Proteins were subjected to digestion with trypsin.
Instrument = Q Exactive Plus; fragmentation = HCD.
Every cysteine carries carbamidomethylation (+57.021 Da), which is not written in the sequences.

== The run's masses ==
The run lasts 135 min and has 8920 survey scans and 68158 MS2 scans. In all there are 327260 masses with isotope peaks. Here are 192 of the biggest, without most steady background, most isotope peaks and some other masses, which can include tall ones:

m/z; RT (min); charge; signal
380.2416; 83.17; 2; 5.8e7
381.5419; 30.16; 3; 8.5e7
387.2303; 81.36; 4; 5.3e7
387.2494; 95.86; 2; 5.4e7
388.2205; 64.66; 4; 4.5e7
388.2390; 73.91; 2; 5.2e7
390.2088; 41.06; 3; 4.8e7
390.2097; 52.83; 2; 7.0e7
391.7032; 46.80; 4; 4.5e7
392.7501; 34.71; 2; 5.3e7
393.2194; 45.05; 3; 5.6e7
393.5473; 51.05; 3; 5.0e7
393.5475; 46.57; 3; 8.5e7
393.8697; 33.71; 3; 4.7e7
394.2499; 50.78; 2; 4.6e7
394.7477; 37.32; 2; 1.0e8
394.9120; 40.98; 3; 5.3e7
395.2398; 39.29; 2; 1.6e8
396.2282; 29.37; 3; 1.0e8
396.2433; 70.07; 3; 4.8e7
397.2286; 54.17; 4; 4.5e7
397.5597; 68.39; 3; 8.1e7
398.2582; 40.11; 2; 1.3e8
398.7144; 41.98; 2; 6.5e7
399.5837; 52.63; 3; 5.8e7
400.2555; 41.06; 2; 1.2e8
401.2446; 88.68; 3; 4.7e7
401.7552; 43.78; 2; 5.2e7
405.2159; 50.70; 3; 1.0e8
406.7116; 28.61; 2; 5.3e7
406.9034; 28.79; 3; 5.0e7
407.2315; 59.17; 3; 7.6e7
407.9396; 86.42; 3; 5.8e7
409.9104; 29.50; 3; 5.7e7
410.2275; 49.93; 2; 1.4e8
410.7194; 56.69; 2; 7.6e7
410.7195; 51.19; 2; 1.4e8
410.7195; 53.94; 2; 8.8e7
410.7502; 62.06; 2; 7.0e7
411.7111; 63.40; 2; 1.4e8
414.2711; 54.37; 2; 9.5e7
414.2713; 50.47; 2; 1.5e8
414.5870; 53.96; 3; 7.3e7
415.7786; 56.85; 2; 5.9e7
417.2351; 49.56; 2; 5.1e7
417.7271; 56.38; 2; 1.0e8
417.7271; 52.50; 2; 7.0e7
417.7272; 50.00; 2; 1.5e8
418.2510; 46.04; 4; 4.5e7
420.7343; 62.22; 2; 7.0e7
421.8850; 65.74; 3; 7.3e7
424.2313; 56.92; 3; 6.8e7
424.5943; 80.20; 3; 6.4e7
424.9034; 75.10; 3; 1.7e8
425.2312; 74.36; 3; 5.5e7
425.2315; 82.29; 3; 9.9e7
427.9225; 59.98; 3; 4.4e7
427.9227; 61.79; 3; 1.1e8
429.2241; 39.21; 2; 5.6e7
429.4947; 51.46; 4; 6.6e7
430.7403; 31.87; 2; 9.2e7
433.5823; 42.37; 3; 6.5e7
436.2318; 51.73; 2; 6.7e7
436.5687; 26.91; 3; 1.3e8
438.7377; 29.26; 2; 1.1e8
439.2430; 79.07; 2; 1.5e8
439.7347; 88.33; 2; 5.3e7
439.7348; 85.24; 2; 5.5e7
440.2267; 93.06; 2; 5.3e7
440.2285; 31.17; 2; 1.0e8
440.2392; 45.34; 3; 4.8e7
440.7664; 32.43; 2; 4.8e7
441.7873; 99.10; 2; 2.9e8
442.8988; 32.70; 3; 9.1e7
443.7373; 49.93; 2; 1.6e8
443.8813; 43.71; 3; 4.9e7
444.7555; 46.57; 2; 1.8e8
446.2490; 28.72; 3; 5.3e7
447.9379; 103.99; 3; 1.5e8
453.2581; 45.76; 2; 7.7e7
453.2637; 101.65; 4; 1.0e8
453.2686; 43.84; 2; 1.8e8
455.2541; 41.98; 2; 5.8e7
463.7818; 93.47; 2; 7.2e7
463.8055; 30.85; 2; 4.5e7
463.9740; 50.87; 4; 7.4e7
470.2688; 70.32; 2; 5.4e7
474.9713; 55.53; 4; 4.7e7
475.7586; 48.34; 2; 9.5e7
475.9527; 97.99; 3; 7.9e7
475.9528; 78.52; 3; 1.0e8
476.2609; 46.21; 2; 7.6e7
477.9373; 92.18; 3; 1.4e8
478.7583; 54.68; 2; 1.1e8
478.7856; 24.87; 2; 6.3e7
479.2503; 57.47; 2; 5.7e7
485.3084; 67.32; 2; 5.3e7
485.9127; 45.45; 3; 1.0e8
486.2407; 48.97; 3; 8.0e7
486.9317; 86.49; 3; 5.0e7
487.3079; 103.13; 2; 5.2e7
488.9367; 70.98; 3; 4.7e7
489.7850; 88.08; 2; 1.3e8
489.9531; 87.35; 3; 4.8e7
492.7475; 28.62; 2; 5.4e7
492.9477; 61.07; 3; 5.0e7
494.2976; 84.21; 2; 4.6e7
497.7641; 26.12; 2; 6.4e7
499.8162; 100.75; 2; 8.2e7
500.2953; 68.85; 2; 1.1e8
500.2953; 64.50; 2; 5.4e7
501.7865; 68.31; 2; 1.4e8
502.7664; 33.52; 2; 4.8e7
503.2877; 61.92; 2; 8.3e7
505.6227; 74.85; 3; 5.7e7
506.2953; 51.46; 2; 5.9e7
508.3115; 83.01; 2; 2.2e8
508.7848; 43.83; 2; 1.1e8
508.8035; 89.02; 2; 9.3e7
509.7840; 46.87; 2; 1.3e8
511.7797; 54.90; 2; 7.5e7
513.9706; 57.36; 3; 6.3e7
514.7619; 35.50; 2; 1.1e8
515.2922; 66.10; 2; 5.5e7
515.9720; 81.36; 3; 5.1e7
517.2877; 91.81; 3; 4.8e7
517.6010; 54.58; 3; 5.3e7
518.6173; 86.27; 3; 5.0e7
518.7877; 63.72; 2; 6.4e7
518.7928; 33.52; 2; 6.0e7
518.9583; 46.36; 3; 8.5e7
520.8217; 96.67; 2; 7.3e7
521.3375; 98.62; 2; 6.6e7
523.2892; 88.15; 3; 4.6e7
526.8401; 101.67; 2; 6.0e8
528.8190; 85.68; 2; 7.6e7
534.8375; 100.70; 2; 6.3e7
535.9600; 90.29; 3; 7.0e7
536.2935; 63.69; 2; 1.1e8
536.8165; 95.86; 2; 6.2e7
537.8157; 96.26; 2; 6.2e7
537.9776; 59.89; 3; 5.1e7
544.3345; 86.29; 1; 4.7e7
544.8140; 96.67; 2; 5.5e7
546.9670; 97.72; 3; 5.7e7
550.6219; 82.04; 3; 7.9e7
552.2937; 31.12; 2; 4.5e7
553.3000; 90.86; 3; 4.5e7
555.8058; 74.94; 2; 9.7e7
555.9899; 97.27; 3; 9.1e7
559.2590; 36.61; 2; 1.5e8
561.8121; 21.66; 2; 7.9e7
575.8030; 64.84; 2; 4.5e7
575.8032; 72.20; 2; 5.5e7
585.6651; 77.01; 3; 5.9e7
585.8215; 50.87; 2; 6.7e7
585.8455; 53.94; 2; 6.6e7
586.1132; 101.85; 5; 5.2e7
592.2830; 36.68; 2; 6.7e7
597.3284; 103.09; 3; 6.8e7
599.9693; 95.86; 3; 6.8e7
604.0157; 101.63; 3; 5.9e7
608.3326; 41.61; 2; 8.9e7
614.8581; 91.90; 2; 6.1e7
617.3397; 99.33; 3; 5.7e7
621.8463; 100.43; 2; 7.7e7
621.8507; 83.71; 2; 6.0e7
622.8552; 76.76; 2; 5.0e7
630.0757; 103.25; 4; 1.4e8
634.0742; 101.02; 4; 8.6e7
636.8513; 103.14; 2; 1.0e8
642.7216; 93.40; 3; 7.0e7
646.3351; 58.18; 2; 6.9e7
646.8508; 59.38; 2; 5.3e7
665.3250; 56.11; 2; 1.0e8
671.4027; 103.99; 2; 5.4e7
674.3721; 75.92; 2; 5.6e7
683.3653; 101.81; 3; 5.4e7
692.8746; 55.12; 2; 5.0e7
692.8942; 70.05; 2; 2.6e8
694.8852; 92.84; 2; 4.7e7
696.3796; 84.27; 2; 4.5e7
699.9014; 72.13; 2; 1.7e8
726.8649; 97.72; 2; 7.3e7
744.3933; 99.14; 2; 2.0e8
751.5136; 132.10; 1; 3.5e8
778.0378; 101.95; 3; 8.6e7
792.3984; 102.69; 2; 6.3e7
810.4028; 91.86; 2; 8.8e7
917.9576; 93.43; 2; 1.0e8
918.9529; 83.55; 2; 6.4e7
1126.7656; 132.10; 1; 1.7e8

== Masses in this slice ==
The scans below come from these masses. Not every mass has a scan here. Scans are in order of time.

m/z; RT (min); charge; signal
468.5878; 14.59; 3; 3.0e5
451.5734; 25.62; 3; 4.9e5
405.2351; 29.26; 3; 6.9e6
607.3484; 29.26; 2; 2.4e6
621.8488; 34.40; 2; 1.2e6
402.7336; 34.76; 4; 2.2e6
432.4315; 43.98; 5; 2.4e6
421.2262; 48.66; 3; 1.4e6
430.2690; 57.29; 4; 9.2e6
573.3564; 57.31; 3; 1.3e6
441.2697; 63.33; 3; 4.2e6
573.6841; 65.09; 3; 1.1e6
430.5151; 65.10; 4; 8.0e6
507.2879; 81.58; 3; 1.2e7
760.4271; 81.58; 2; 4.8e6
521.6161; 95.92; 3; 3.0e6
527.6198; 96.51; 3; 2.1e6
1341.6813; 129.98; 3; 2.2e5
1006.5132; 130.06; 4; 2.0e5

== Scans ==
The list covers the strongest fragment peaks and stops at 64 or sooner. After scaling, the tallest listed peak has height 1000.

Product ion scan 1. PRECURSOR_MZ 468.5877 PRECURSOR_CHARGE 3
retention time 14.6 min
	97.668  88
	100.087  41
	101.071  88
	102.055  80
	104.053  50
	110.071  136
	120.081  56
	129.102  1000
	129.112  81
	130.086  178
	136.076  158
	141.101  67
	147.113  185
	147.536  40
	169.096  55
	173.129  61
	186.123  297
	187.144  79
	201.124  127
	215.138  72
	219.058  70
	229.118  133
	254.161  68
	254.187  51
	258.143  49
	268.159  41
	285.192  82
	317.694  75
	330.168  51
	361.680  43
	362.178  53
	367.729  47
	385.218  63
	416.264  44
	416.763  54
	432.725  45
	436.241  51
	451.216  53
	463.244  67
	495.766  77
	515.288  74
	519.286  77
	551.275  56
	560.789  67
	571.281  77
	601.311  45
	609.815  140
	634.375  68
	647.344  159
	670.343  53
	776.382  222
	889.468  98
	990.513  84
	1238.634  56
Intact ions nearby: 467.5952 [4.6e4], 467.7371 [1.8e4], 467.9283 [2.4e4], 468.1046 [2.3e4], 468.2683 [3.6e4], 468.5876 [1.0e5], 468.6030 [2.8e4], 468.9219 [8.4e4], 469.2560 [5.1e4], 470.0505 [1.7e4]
Best candidate: GKVETIEQTRDK
How sure: confident, 99%
Runners-up: none
Annotation:
  129.102 y1-H2O
  186.123 b2
  776.382 y6
  147.113 y1
  130.086 y1-NH3
  647.344 y5
  609.815 y10^2
  889.468 y7
  101.071 imm(Q)
  990.513 y8
  285.192 b3
  129.112 imm(R)
  102.055 imm(E)
  495.766 y8^2
  519.286 y4
  515.288 b5
  551.275 y9-H2O^2
  169.096 b2-NH3
  436.241 y7-H2O^2
  258.143 b5^2
  601.311 y10-NH3^2

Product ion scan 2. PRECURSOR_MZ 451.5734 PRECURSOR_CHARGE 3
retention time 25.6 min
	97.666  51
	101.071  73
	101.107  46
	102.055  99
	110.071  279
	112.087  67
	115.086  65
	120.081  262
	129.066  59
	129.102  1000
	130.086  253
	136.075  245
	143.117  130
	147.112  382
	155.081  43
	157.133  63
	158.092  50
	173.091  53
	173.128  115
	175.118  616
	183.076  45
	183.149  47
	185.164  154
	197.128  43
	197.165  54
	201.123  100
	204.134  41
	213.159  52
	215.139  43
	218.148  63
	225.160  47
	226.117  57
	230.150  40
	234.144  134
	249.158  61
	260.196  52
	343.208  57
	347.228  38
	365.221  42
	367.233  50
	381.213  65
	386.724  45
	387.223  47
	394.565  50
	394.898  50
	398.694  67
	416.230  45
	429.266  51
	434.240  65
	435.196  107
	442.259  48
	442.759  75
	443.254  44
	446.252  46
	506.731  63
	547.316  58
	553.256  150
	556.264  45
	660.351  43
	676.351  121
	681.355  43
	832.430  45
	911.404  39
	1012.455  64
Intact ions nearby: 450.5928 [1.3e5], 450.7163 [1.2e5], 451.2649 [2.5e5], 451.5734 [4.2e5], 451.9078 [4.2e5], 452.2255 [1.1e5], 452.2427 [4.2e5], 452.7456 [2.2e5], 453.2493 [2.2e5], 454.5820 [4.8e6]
Best candidate: KLVTDDKGDFSK
How sure: confident, 99%
Runners-up: none
Annotation:
  129.102 y1-H2O
  147.112 y1
  120.081 imm(F)
  130.086 y1-NH3
  553.256 y5
  234.144 y2
  398.694 y7^2
  381.213 y3
  1012.455 y9
  506.731 y9^2
  225.160 b2-NH3
  101.107 a1
  556.264 y10^2
  681.355 y6
  911.404 y8

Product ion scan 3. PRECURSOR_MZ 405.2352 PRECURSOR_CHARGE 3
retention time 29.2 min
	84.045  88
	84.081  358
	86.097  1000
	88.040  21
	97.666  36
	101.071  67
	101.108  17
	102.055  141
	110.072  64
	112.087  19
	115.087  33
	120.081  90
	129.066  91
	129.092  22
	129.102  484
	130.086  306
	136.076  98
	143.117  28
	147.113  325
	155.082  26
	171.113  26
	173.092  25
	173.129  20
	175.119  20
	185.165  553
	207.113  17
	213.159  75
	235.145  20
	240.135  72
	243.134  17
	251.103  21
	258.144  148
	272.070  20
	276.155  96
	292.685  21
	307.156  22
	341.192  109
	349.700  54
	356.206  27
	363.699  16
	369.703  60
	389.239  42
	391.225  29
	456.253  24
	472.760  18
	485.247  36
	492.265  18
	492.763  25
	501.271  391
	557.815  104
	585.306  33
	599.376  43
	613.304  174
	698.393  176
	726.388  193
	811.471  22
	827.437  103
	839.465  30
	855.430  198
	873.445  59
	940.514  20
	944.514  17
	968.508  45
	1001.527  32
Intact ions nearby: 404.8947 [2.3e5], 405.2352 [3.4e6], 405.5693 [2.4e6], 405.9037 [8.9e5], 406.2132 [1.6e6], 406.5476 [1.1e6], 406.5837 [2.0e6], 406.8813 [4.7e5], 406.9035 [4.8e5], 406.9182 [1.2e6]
Best candidate: VIGAAREQLEK
How sure: confident, 99%
Runners-up: none
Annotation:
  86.097 imm(L/I)
  185.165 a2
  129.102 y1-H2O
  501.271 y9^2
  84.081 imm(K-NH3)
  147.113 y1
  130.086 y1-NH3
  258.144 y2-H2O
  102.055 imm(E)
  557.815 y10^2
  276.155 y2
  129.066 internal-GA
  84.045 imm(E-H2O)
  213.159 b2
  101.071 imm(Q)
  389.239 y3
  485.247 internal-AREQ
  1001.527 y9
  143.117 internal-IG-CO
  356.206 internal-GAAR
  171.113 internal-IG
  492.763 y9-NH3^2
  112.087 imm(R-NH3)
  472.760 y8^2
  492.265 y9-H2O^2
  944.514 y8
  243.134 internal-LE
  101.108 imm(K)

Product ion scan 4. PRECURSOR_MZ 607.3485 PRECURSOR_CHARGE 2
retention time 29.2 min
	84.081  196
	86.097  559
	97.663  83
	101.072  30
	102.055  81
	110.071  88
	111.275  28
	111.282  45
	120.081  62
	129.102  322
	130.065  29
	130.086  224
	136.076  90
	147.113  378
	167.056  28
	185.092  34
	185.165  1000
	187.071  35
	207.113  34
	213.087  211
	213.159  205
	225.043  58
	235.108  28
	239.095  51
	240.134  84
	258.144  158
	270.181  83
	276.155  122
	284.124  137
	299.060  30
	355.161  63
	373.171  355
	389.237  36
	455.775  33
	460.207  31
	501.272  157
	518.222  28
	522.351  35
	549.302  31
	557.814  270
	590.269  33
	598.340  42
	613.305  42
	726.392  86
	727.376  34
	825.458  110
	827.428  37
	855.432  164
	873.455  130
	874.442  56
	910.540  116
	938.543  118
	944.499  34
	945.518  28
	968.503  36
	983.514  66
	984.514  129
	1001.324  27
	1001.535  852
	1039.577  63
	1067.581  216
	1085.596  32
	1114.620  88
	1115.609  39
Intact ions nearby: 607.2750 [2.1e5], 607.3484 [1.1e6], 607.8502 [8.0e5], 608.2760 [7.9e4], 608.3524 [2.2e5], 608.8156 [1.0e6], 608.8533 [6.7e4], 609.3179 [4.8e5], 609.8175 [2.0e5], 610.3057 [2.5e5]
Same neutral mass as scan 3, in a different charge state and at about the same time. The peaks in common include scan 3's b2, y1, y2, y3, y9, y9^2 and y10^2.
Best candidate: VIGAAREQLEK
How sure: confident, 99%
Runners-up: none
Annotation:
  185.165 a2
  1001.535 y9
  86.097 imm(L/I)
  147.113 y1
  129.102 y1-H2O
  557.814 y10^2
  130.086 y1-NH3
  1067.581 b10
  213.159 b2
  84.081 imm(K-NH3)
  258.144 y2-H2O
  501.272 y9^2
  984.514 y9-NH3
  276.155 y2
  938.543 b9
  910.540 a9
  825.458 b8
  1114.620 y10
  270.181 b3
  102.055 imm(E)
  598.340 prec-H2O^2
  389.237 y3
  549.302 y10-NH3^2
  101.072 imm(Q)

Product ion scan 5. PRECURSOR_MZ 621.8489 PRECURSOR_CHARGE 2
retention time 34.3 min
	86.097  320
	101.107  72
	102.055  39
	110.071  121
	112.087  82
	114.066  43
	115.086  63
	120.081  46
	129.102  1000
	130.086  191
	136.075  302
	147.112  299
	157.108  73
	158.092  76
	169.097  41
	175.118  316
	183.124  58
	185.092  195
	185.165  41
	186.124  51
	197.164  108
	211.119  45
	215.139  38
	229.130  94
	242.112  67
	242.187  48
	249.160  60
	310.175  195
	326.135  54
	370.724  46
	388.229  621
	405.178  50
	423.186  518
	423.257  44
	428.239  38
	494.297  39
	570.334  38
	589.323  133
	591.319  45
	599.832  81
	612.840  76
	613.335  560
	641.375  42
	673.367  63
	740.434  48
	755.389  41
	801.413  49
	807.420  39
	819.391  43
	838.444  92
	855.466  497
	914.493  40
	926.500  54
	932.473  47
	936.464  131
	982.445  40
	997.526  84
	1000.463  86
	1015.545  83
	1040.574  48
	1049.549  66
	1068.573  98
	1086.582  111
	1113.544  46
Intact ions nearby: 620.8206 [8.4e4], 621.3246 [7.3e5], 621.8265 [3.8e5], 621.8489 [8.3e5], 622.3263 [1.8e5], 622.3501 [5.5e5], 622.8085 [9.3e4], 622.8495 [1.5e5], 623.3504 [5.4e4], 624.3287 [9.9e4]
Best candidate: RATLQAVDAAAR
How sure: confident, 99%
Runners-up: none
Annotation:
  388.229 y4
  613.335 prec-NH3^2
  855.466 b8
  86.097 imm(L/I)
  175.118 y1
  1086.582 y11
  1068.573 b11
  229.130 y2-NH3
  838.444 b8-NH3
  997.526 b10
  1015.545 y10
  112.087 imm(R-NH3)
  612.840 prec-H2O^2
  158.092 y1-NH3
  157.108 y1-H2O
  673.367 y7
  926.500 b9
  801.413 y8
  1040.574 a11
  740.434 b7
  370.724 b7^2
  211.119 b2-NH3
  641.375 b6
  914.493 y9
  570.334 b5
  428.239 b8^2
  215.139 internal-TL

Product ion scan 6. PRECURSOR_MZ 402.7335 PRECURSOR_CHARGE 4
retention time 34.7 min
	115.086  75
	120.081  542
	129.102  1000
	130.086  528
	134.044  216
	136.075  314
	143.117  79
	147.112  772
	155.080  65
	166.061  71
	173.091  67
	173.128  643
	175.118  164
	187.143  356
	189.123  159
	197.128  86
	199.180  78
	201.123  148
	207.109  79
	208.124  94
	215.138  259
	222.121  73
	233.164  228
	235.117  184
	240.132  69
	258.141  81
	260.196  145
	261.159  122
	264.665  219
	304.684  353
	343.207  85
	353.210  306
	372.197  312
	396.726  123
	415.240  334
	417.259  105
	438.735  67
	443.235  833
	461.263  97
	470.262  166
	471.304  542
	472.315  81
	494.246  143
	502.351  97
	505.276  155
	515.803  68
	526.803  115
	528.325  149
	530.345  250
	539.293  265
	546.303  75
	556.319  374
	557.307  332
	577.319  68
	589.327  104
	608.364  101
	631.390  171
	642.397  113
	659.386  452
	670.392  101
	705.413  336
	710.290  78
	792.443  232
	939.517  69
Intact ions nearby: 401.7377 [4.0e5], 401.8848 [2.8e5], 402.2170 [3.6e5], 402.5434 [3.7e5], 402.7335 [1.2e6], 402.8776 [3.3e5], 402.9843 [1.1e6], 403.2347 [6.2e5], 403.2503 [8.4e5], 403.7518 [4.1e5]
Best candidate: TRNAIIFSPHPRAK
How sure: confident, 99%
Runners-up: none
Annotation:
  129.102 y1-H2O
  443.235 b4
  147.112 y1
  120.081 imm(F)
  471.304 y4
  130.086 y1-NH3
  556.319 b5
  304.684 y5^2
  705.413 y6
  415.240 a4
  372.197 b3
  353.210 y6^2
  539.293 b5-NH3
  792.443 y7
  233.164 internal-IF-CO
  235.117 internal-PH
  470.262 y8^2
  528.325 a5
  201.123 y2-NH3
  396.726 y7^2
  261.159 internal-IF
  526.803 y9^2
  608.364 y5
  222.121 b4^2
  939.517 y8

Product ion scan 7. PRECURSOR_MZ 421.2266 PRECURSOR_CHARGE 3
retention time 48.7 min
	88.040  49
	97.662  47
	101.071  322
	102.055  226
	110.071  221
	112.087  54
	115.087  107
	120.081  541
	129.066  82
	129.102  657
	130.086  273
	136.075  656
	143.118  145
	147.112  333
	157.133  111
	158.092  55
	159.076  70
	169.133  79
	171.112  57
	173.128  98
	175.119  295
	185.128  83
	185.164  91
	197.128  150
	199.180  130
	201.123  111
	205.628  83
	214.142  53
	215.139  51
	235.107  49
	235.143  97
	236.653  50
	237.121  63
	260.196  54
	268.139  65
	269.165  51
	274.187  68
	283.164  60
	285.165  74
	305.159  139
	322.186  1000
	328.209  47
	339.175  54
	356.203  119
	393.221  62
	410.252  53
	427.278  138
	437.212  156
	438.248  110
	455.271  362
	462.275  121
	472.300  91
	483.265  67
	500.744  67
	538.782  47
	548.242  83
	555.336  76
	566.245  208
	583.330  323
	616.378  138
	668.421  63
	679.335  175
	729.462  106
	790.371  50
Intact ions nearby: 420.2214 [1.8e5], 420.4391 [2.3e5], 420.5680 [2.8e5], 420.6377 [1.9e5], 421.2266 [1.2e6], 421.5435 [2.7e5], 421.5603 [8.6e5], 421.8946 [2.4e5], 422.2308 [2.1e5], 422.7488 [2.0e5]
Best candidate: QRAVQIEDFR
How sure: confident, 99%
Runners-up: none
Annotation:
  322.186 y2
  120.081 imm(F)
  455.271 b4
  583.330 b5
  101.071 a1
  175.119 y1
  102.055 imm(E)
  679.335 y5
  437.212 y3
  143.118 internal-AV-CO
  305.159 y2-NH3
  427.278 a4
  356.203 b3
  438.248 b4-NH3
  548.242 y4-H2O
  555.336 a5
  285.165 b2
  268.139 b2-NH3
  283.164 b5-H2O^2
  171.112 internal-AV
  158.092 y1-NH3
  112.087 imm(R-NH3)
  339.175 b3-NH3
  790.371 y6-NH3
  88.040 imm(D)
  328.209 a3

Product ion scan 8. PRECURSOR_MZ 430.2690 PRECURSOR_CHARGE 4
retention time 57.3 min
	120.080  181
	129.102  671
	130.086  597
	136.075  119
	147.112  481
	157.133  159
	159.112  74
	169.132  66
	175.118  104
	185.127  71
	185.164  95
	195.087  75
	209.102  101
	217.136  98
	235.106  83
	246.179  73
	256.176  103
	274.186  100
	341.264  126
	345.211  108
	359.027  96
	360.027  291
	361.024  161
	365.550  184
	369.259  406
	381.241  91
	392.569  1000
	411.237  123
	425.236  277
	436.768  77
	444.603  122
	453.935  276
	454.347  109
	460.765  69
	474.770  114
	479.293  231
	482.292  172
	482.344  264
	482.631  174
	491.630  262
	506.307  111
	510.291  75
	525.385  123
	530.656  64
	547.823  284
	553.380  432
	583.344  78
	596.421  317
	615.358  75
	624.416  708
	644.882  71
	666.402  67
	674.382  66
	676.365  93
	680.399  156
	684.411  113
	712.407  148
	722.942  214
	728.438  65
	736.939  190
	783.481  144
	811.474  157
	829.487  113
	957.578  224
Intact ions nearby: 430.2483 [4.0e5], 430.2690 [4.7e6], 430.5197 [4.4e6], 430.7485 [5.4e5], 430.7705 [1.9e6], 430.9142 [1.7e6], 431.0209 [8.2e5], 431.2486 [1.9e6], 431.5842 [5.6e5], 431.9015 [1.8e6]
Best candidate: RVIIAAHGNSLRALVK
How sure: confident, 99%
Runners-up: none
Annotation:
  624.416 b6
  129.102 y1-H2O
  130.086 y1-NH3
  147.112 y1
  553.380 b5
  369.259 b3
  596.421 a6
  547.823 y10^2
  453.935 b13^3
  482.344 b4
  491.630 b14^3
  479.293 y9^2
  957.578 y9
  722.942 y14-H2O^2
  736.939 b14^2
  365.550 y10^3
  120.080 b2-NH3^2
  157.133 internal-IA-CO
  680.399 b13^2
  341.264 a3
  525.385 a5
  454.347 a4
  256.176 b2
  209.102 internal-AH
  381.241 b7^2
  583.344 y11^2
  510.291 b10^2
  195.087 internal-HG
  246.179 y2
  185.127 internal-IA
  644.882 b12^2
  666.402 y13-H2O^2

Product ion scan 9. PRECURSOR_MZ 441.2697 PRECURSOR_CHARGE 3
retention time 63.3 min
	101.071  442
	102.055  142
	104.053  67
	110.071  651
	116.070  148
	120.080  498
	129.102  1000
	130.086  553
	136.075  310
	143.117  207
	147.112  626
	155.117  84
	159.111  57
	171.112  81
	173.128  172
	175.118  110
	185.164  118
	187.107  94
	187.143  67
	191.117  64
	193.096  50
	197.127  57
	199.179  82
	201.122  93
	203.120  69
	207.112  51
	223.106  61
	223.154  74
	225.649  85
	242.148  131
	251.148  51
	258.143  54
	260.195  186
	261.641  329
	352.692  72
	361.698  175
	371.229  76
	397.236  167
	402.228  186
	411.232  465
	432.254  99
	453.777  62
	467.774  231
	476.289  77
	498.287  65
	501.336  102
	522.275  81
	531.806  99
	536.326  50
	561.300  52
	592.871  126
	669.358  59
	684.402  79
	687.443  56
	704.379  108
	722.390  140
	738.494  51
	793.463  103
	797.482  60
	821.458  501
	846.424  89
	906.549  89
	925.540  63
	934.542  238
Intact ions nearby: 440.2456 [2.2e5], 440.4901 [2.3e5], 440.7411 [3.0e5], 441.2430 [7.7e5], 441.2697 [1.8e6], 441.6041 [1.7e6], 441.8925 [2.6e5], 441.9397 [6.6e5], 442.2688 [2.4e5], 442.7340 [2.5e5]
Best candidate: HIRDISVIQLK
How sure: confident, 99%
Runners-up: none
Annotation:
  129.102 y1-H2O
  110.071 imm(H)
  147.112 y1
  130.086 y1-NH3
  821.458 b7
  411.232 b7^2
  101.071 imm(Q)
  261.641 b4^2
  934.542 b8
  467.774 b8^2
  402.228 b7-H2O^2
  260.195 y2
  361.698 b6^2
  173.128 internal-IS-CO
  722.390 b6
  242.148 internal-IQ
  592.871 y10^2
  704.379 b6-H2O
  793.463 a7
  501.336 y4
  531.806 b9^2
  187.107 internal-SV
  201.122 internal-IS
  906.549 a8
  522.275 b4
  371.229 y3-NH3
  223.154 a2
  352.692 b6-H2O^2
  159.111 internal-SV-CO
  251.148 b2
  536.326 y9^2

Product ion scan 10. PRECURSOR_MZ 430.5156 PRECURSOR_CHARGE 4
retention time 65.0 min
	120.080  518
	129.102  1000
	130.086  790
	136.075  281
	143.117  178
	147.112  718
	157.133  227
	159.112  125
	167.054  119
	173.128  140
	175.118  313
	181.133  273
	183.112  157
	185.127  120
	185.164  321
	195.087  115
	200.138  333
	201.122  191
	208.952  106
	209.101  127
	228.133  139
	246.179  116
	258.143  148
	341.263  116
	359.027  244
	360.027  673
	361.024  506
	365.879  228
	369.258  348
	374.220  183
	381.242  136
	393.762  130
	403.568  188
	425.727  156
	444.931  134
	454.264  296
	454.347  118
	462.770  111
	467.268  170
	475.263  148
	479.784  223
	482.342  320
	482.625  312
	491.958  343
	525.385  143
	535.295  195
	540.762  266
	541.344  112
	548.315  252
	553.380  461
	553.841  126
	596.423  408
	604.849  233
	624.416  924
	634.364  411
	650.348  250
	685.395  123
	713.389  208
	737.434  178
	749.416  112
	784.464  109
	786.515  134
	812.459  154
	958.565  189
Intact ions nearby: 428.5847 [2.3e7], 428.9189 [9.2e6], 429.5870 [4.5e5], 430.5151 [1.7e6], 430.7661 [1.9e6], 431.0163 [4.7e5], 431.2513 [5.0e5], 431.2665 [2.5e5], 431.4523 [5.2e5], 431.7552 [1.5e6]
Relative to scan 8, this peptide measures about 0.99 Da heavier. The peaks in common include that scan's b3, b4, b5, b6, b7^2, y1 and y2. Moved by the same mass, divided by the ion's charge: that scan's b13^3 to 454.264, b14^2 to 737.434, b14^3 to 491.958, y9 to 958.565, y9^2 to 479.784.
Best candidate: RVIIAAHGN(deam)SLRALVK
How sure: confident, 98%
Runners-up: none
Annotation:
  129.102 y1-H2O
  624.416 b6
  130.086 y1-NH3
  147.112 y1
  120.080 b2-NH3^2
  553.380 b5
  596.423 a6
  369.258 b3
  491.958 b14^3
  482.342 b4
  454.264 b13^3
  548.315 y10^2
  365.879 y10^3
  479.784 y9^2
  958.565 y9
  737.434 b14^2
  467.268 b9^2
  525.385 a5
  381.242 b7^2
  786.515 y7
  393.762 y7^2
  454.347 a4
  341.263 a3
  246.179 y2

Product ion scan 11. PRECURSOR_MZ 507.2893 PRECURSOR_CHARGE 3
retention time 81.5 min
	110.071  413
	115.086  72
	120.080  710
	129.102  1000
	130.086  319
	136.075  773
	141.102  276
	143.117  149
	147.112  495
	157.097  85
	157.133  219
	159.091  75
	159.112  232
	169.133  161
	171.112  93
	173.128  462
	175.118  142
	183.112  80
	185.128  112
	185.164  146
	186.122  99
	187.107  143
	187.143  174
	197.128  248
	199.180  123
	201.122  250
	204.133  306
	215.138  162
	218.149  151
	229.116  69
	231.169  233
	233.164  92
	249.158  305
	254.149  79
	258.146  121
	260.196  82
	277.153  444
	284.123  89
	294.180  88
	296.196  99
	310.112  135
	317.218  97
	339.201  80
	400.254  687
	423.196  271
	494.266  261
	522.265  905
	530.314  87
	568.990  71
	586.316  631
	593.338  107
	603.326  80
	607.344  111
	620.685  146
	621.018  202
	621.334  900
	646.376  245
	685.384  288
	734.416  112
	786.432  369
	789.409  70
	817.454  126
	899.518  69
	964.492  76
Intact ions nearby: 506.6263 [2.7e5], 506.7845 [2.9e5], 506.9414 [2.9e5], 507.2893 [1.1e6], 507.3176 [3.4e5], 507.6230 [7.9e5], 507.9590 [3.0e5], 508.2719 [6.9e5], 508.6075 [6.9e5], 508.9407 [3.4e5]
Best candidate: HGDLVVITVGEPVGK
How sure: confident, 99%
Runners-up: none
Annotation:
  129.102 y1-H2O
  522.265 b5
  621.334 b6
  400.254 y4
  586.316 y6
  147.112 y1
  173.128 internal-TV-CO
  110.071 imm(H)
  786.432 y8
  130.086 y1-NH3
  204.133 y2
  685.384 y7
  423.196 b4
  494.266 a5
  201.122 internal-TV
  197.128 internal-PV
  187.143 internal-IT-CO
  215.138 internal-IT
  169.133 internal-PV-CO
  187.107 y2-NH3
  310.112 b3
  817.454 b8-H2O
  258.146 internal-TVG
  734.416 b7
  593.338 a6
  186.122 y2-H2O
  284.123 internal-GEP
  157.097 internal-VG
  603.326 b6-H2O
  183.112 internal-TV-H2O
  254.149 internal-PVG
  899.518 y9
  229.116 internal-DL

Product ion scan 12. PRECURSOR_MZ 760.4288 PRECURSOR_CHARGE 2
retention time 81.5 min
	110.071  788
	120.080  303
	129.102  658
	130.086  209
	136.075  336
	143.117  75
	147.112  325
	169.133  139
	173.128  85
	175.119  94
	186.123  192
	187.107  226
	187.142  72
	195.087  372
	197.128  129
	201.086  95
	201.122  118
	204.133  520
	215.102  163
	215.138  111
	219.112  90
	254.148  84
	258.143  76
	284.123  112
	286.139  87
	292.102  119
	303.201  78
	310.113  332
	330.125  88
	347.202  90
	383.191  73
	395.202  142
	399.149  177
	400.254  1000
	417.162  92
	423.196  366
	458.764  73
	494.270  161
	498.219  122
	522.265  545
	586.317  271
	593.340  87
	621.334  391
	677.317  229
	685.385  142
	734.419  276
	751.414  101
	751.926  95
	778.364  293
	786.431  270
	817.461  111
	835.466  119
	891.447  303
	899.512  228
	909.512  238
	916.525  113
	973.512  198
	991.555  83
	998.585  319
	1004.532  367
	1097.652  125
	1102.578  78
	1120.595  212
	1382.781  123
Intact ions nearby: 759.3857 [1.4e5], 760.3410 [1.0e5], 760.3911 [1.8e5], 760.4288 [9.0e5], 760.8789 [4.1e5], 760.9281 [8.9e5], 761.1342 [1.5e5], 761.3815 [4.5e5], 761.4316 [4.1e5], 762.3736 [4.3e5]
Same neutral mass as scan 11, at another charge and at about the same time. Recurring here: that scan's b7, y1, y2, y4, y6, y7, y8 and y9.
Best candidate: HGDLVVITVGEPVGK
How sure: confident, 99%
Runners-up: none
Annotation:
  400.254 y4
  110.071 imm(H)
  129.102 y1-H2O
  522.265 b5
  204.133 y2
  621.334 b6
  195.087 b2
  423.196 b4
  310.113 b3
  147.112 y1
  998.585 y10
  734.419 b7
  586.317 y6
  786.431 y8
  899.512 y9
  187.107 y2-NH3
  1120.595 b11
  130.086 y1-NH3
  186.123 y2-H2O
  494.270 a5
  395.202 a4
  685.385 y7
  169.133 internal-PV-CO
  197.128 internal-PV
  1097.652 y11
  1382.781 y14
  292.102 b3-H2O
  835.466 b8
  201.122 internal-TV
  916.525 b9-H2O
  284.123 internal-GEP
  215.138 internal-IT
  817.461 b8-H2O
  751.414 prec-H2O^2
  286.139 internal-GDL
  593.340 a6
  173.128 internal-TV-CO
  254.148 internal-PVG
  991.555 b10
  1102.578 b11-H2O
  303.201 y3
  258.143 internal-TVG
  458.764 b9-H2O^2
  383.191 internal-VGEP
  187.142 internal-IT-CO

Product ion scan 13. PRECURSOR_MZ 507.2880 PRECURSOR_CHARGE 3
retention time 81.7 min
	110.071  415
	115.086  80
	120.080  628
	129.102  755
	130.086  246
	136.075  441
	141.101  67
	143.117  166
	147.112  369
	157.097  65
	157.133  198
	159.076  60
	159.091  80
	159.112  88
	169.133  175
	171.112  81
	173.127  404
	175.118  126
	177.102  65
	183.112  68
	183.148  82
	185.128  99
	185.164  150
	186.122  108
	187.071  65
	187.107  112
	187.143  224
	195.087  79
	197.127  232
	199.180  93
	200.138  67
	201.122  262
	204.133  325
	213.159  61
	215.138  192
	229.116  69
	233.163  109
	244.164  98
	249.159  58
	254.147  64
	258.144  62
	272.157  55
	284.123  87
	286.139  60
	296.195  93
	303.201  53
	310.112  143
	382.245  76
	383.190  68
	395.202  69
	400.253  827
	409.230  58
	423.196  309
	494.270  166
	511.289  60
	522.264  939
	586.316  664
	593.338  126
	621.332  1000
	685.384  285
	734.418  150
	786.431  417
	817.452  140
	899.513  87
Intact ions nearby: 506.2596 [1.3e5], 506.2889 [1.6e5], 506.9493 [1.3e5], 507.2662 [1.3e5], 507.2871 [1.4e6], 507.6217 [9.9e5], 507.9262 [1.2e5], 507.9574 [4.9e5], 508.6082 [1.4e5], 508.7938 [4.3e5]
The same neutral mass as scan 12, in a different charge state and at about the same time. The peaks in common include scan 12's y1, y2, y3, y4, y6, y7, y8 and y9.
Best candidate: HGDLVVITVGEPVGK
How sure: confident, 99%
Runners-up: none
Annotation:
  621.332 b6
  522.264 b5
  400.253 y4
  129.102 y1-H2O
  586.316 y6
  786.431 y8
  110.071 imm(H)
  173.127 internal-TV-CO
  147.112 y1
  204.133 y2
  423.196 b4
  685.384 y7
  201.122 internal-TV
  130.086 y1-NH3
  197.127 internal-PV
  187.143 internal-IT-CO
  215.138 internal-IT
  169.133 internal-PV-CO
  494.270 a5
  185.164 internal-LV-CO
  734.418 b7
  310.112 b3
  817.452 b8-H2O
  593.338 a6
  187.107 y2-NH3
  186.122 y2-H2O
  899.513 y9
  284.123 internal-GEP
  195.087 b2
  382.245 y4-H2O
  229.116 internal-DL
  395.202 a4
  383.190 internal-VGEP
  183.112 internal-TV-H2O
  157.097 internal-VG
  187.071 internal-GE
  254.147 internal-PVG
  258.144 internal-TVG
  213.159 internal-LV
  159.076 internal-GE-CO
  286.139 internal-GDL
  511.289 y5-H2O
  409.230 b8-H2O^2
  303.201 y3

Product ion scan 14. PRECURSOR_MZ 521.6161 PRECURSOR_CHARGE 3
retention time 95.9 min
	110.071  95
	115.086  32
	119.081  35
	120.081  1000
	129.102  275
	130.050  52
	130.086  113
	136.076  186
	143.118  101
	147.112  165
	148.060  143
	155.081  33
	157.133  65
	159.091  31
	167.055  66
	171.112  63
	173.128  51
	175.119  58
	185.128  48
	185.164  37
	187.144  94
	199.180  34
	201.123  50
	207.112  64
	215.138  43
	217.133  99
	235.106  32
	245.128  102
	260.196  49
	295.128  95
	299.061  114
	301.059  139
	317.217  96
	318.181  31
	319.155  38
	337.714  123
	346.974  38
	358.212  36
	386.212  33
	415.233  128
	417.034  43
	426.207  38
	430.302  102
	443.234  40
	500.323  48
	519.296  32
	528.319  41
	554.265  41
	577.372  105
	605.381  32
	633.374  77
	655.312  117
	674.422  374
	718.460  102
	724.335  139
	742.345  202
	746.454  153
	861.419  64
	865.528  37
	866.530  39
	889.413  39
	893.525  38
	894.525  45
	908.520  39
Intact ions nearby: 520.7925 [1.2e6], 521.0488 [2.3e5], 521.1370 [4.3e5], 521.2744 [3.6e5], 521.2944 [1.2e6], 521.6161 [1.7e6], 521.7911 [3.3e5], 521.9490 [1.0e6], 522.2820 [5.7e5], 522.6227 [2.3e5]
Best candidate: TQRGPDSFPFLGIK
How sure: confident, 99%
Runners-up: none
Annotation:
  120.081 imm(F)
  674.422 y6
  129.102 y1-H2O
  742.345 b7
  147.112 y1
  724.335 b7-H2O
  415.233 internal-PFLG
  337.714 y6^2
  655.312 b6
  130.086 y1-NH3
  577.372 y5
  245.128 internal-FP
  430.302 y4
  143.118 internal-LG-CO
  217.133 internal-FP-CO
  317.217 y3
  861.419 a8
  207.112 internal-SF-CO
  171.112 internal-LG
  260.196 y2
  528.319 internal-PFLGI
  443.234 b4
  889.413 b8
  908.520 y8
  426.207 b4-NH3
  319.155 b6-H2O^2
  358.212 internal-PFL
  155.081 internal-GP
  386.212 b3
  235.106 internal-SF
  318.181 internal-FLG

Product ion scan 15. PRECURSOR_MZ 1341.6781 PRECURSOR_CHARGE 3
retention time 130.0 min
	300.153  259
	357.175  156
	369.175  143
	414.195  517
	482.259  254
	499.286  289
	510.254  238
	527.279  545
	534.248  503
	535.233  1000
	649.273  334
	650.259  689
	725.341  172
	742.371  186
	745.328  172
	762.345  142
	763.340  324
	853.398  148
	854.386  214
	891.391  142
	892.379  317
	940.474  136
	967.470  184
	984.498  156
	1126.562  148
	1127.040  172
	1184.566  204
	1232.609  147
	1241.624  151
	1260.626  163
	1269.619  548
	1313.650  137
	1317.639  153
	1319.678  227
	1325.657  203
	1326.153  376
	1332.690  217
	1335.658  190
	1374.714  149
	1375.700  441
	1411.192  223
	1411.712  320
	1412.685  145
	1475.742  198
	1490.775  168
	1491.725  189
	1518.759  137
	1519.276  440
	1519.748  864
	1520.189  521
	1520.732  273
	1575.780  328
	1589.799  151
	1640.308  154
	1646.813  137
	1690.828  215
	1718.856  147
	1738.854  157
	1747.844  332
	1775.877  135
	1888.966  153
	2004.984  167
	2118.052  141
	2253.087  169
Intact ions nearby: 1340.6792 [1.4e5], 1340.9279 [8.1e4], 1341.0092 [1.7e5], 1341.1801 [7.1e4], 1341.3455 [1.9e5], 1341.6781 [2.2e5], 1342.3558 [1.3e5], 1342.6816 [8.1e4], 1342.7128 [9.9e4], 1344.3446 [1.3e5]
Best candidate: AVENINTEISEAVLGLDATEQAYVDRTLIELDGTDN(deam)K at M+2
How sure: probable, 90%
Runners-up: none
Annotation:
  535.233 y5
  650.259 y6
  1269.619 y23^2
  527.279 b5
  414.195 b4
  1375.700 y12
  1326.153 y24^2
  1747.844 y32^2
  1575.780 y29^2
  763.340 y7
  892.379 y8
  499.286 a5
  300.153 b3
  510.254 b5-NH3
  1411.192 y26^2
  1690.828 y31^2
  854.386 b8-NH3
  1184.566 y21^2
  1475.742 y27^2
  742.371 b7
  967.470 b9-NH3
  725.341 b7-NH3
  1127.040 y20^2
  745.328 y7-H2O
  2253.087 y20
  1738.854 y32-H2O^2
  357.175 internal-ENI
  984.498 b9
  1640.308 y30^2
  1317.639 y24-NH3^2
  1589.799 y14
  853.398 b8-H2O

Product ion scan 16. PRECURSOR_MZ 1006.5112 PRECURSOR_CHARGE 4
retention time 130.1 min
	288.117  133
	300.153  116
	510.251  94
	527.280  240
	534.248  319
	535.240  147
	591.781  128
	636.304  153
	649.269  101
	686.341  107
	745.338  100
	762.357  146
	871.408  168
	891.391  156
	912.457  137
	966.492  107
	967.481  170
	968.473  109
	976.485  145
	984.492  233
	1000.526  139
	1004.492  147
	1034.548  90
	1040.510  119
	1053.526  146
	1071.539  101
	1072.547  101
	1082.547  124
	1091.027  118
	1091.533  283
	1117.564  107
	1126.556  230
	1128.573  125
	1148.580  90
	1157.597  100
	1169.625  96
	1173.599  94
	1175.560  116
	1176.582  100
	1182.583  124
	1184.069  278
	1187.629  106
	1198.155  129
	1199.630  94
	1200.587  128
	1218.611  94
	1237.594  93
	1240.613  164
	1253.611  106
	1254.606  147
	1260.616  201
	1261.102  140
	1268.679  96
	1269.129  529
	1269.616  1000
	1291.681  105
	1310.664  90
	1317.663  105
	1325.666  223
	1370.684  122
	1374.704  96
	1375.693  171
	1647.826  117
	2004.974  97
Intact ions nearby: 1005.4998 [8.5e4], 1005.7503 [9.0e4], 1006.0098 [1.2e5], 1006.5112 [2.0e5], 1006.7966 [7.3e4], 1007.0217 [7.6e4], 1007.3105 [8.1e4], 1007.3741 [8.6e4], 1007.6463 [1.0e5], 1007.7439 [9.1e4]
Best candidate: AVENINTEISEAVLGLDATEQAYVDRTLIELDGTDNK at M+3
How sure: confident, 99%
Runners-up: none
Annotation:
  1269.129 y23^2
  534.248 y5
  1091.533 y19^2+i
  1184.069 y21^2
  527.280 b5
  984.492 b9
  1126.556 y20^2
  1325.666 y24^2
  1260.616 y23-NH3^2
  967.481 b9-NH3
  871.408 b8
  1240.613 y22^2
  891.391 y8
  1004.492 y9
  1254.606 b12-NH3
  762.357 y7
  1053.526 b10-H2O
  288.117 internal-SEA
  1200.587 b11
  1182.583 b11-H2O
  1370.684 b13
  1040.510 y18^2
  1091.027 y19^2
  300.153 b3
  1175.560 y21-NH3^2
  966.492 b9-H2O
  1117.564 y10
  1253.611 b12-H2O
  1072.547 b10+i
  1071.539 b10
  649.269 y6
  745.338 y7-NH3
  1374.704 y12
  1218.611 y11
  510.251 b5-NH3

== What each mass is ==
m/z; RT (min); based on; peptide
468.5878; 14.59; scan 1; GKVETIEQTRDK
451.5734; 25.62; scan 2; KLVTDDKGDFSK
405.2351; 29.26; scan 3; VIGAAREQLEK
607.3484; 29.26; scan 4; VIGAAREQLEK
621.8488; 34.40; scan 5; RATLQAVDAAAR
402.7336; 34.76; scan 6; TRNAIIFSPHPRAK
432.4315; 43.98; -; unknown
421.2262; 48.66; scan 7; QRAVQIEDFR
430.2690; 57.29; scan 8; RVIIAAHGNSLRALVK
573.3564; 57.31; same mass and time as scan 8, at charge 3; RVIIAAHGNSLRALVK
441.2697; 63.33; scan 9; HIRDISVIQLK
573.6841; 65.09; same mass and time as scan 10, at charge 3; RVIIAAHGN(deam)SLRALVK
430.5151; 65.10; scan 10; RVIIAAHGN(deam)SLRALVK
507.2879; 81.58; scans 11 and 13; HGDLVVITVGEPVGK
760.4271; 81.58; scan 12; HGDLVVITVGEPVGK
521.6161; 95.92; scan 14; TQRGPDSFPFLGIK
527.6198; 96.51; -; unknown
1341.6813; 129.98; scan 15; AVENINTEISEAVLGLDATEQAYVDRTLIELDGTDN(deam)K at M+2
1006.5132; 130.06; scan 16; AVENINTEISEAVLGLDATEQAYVDRTLIELDGTDNK at M+3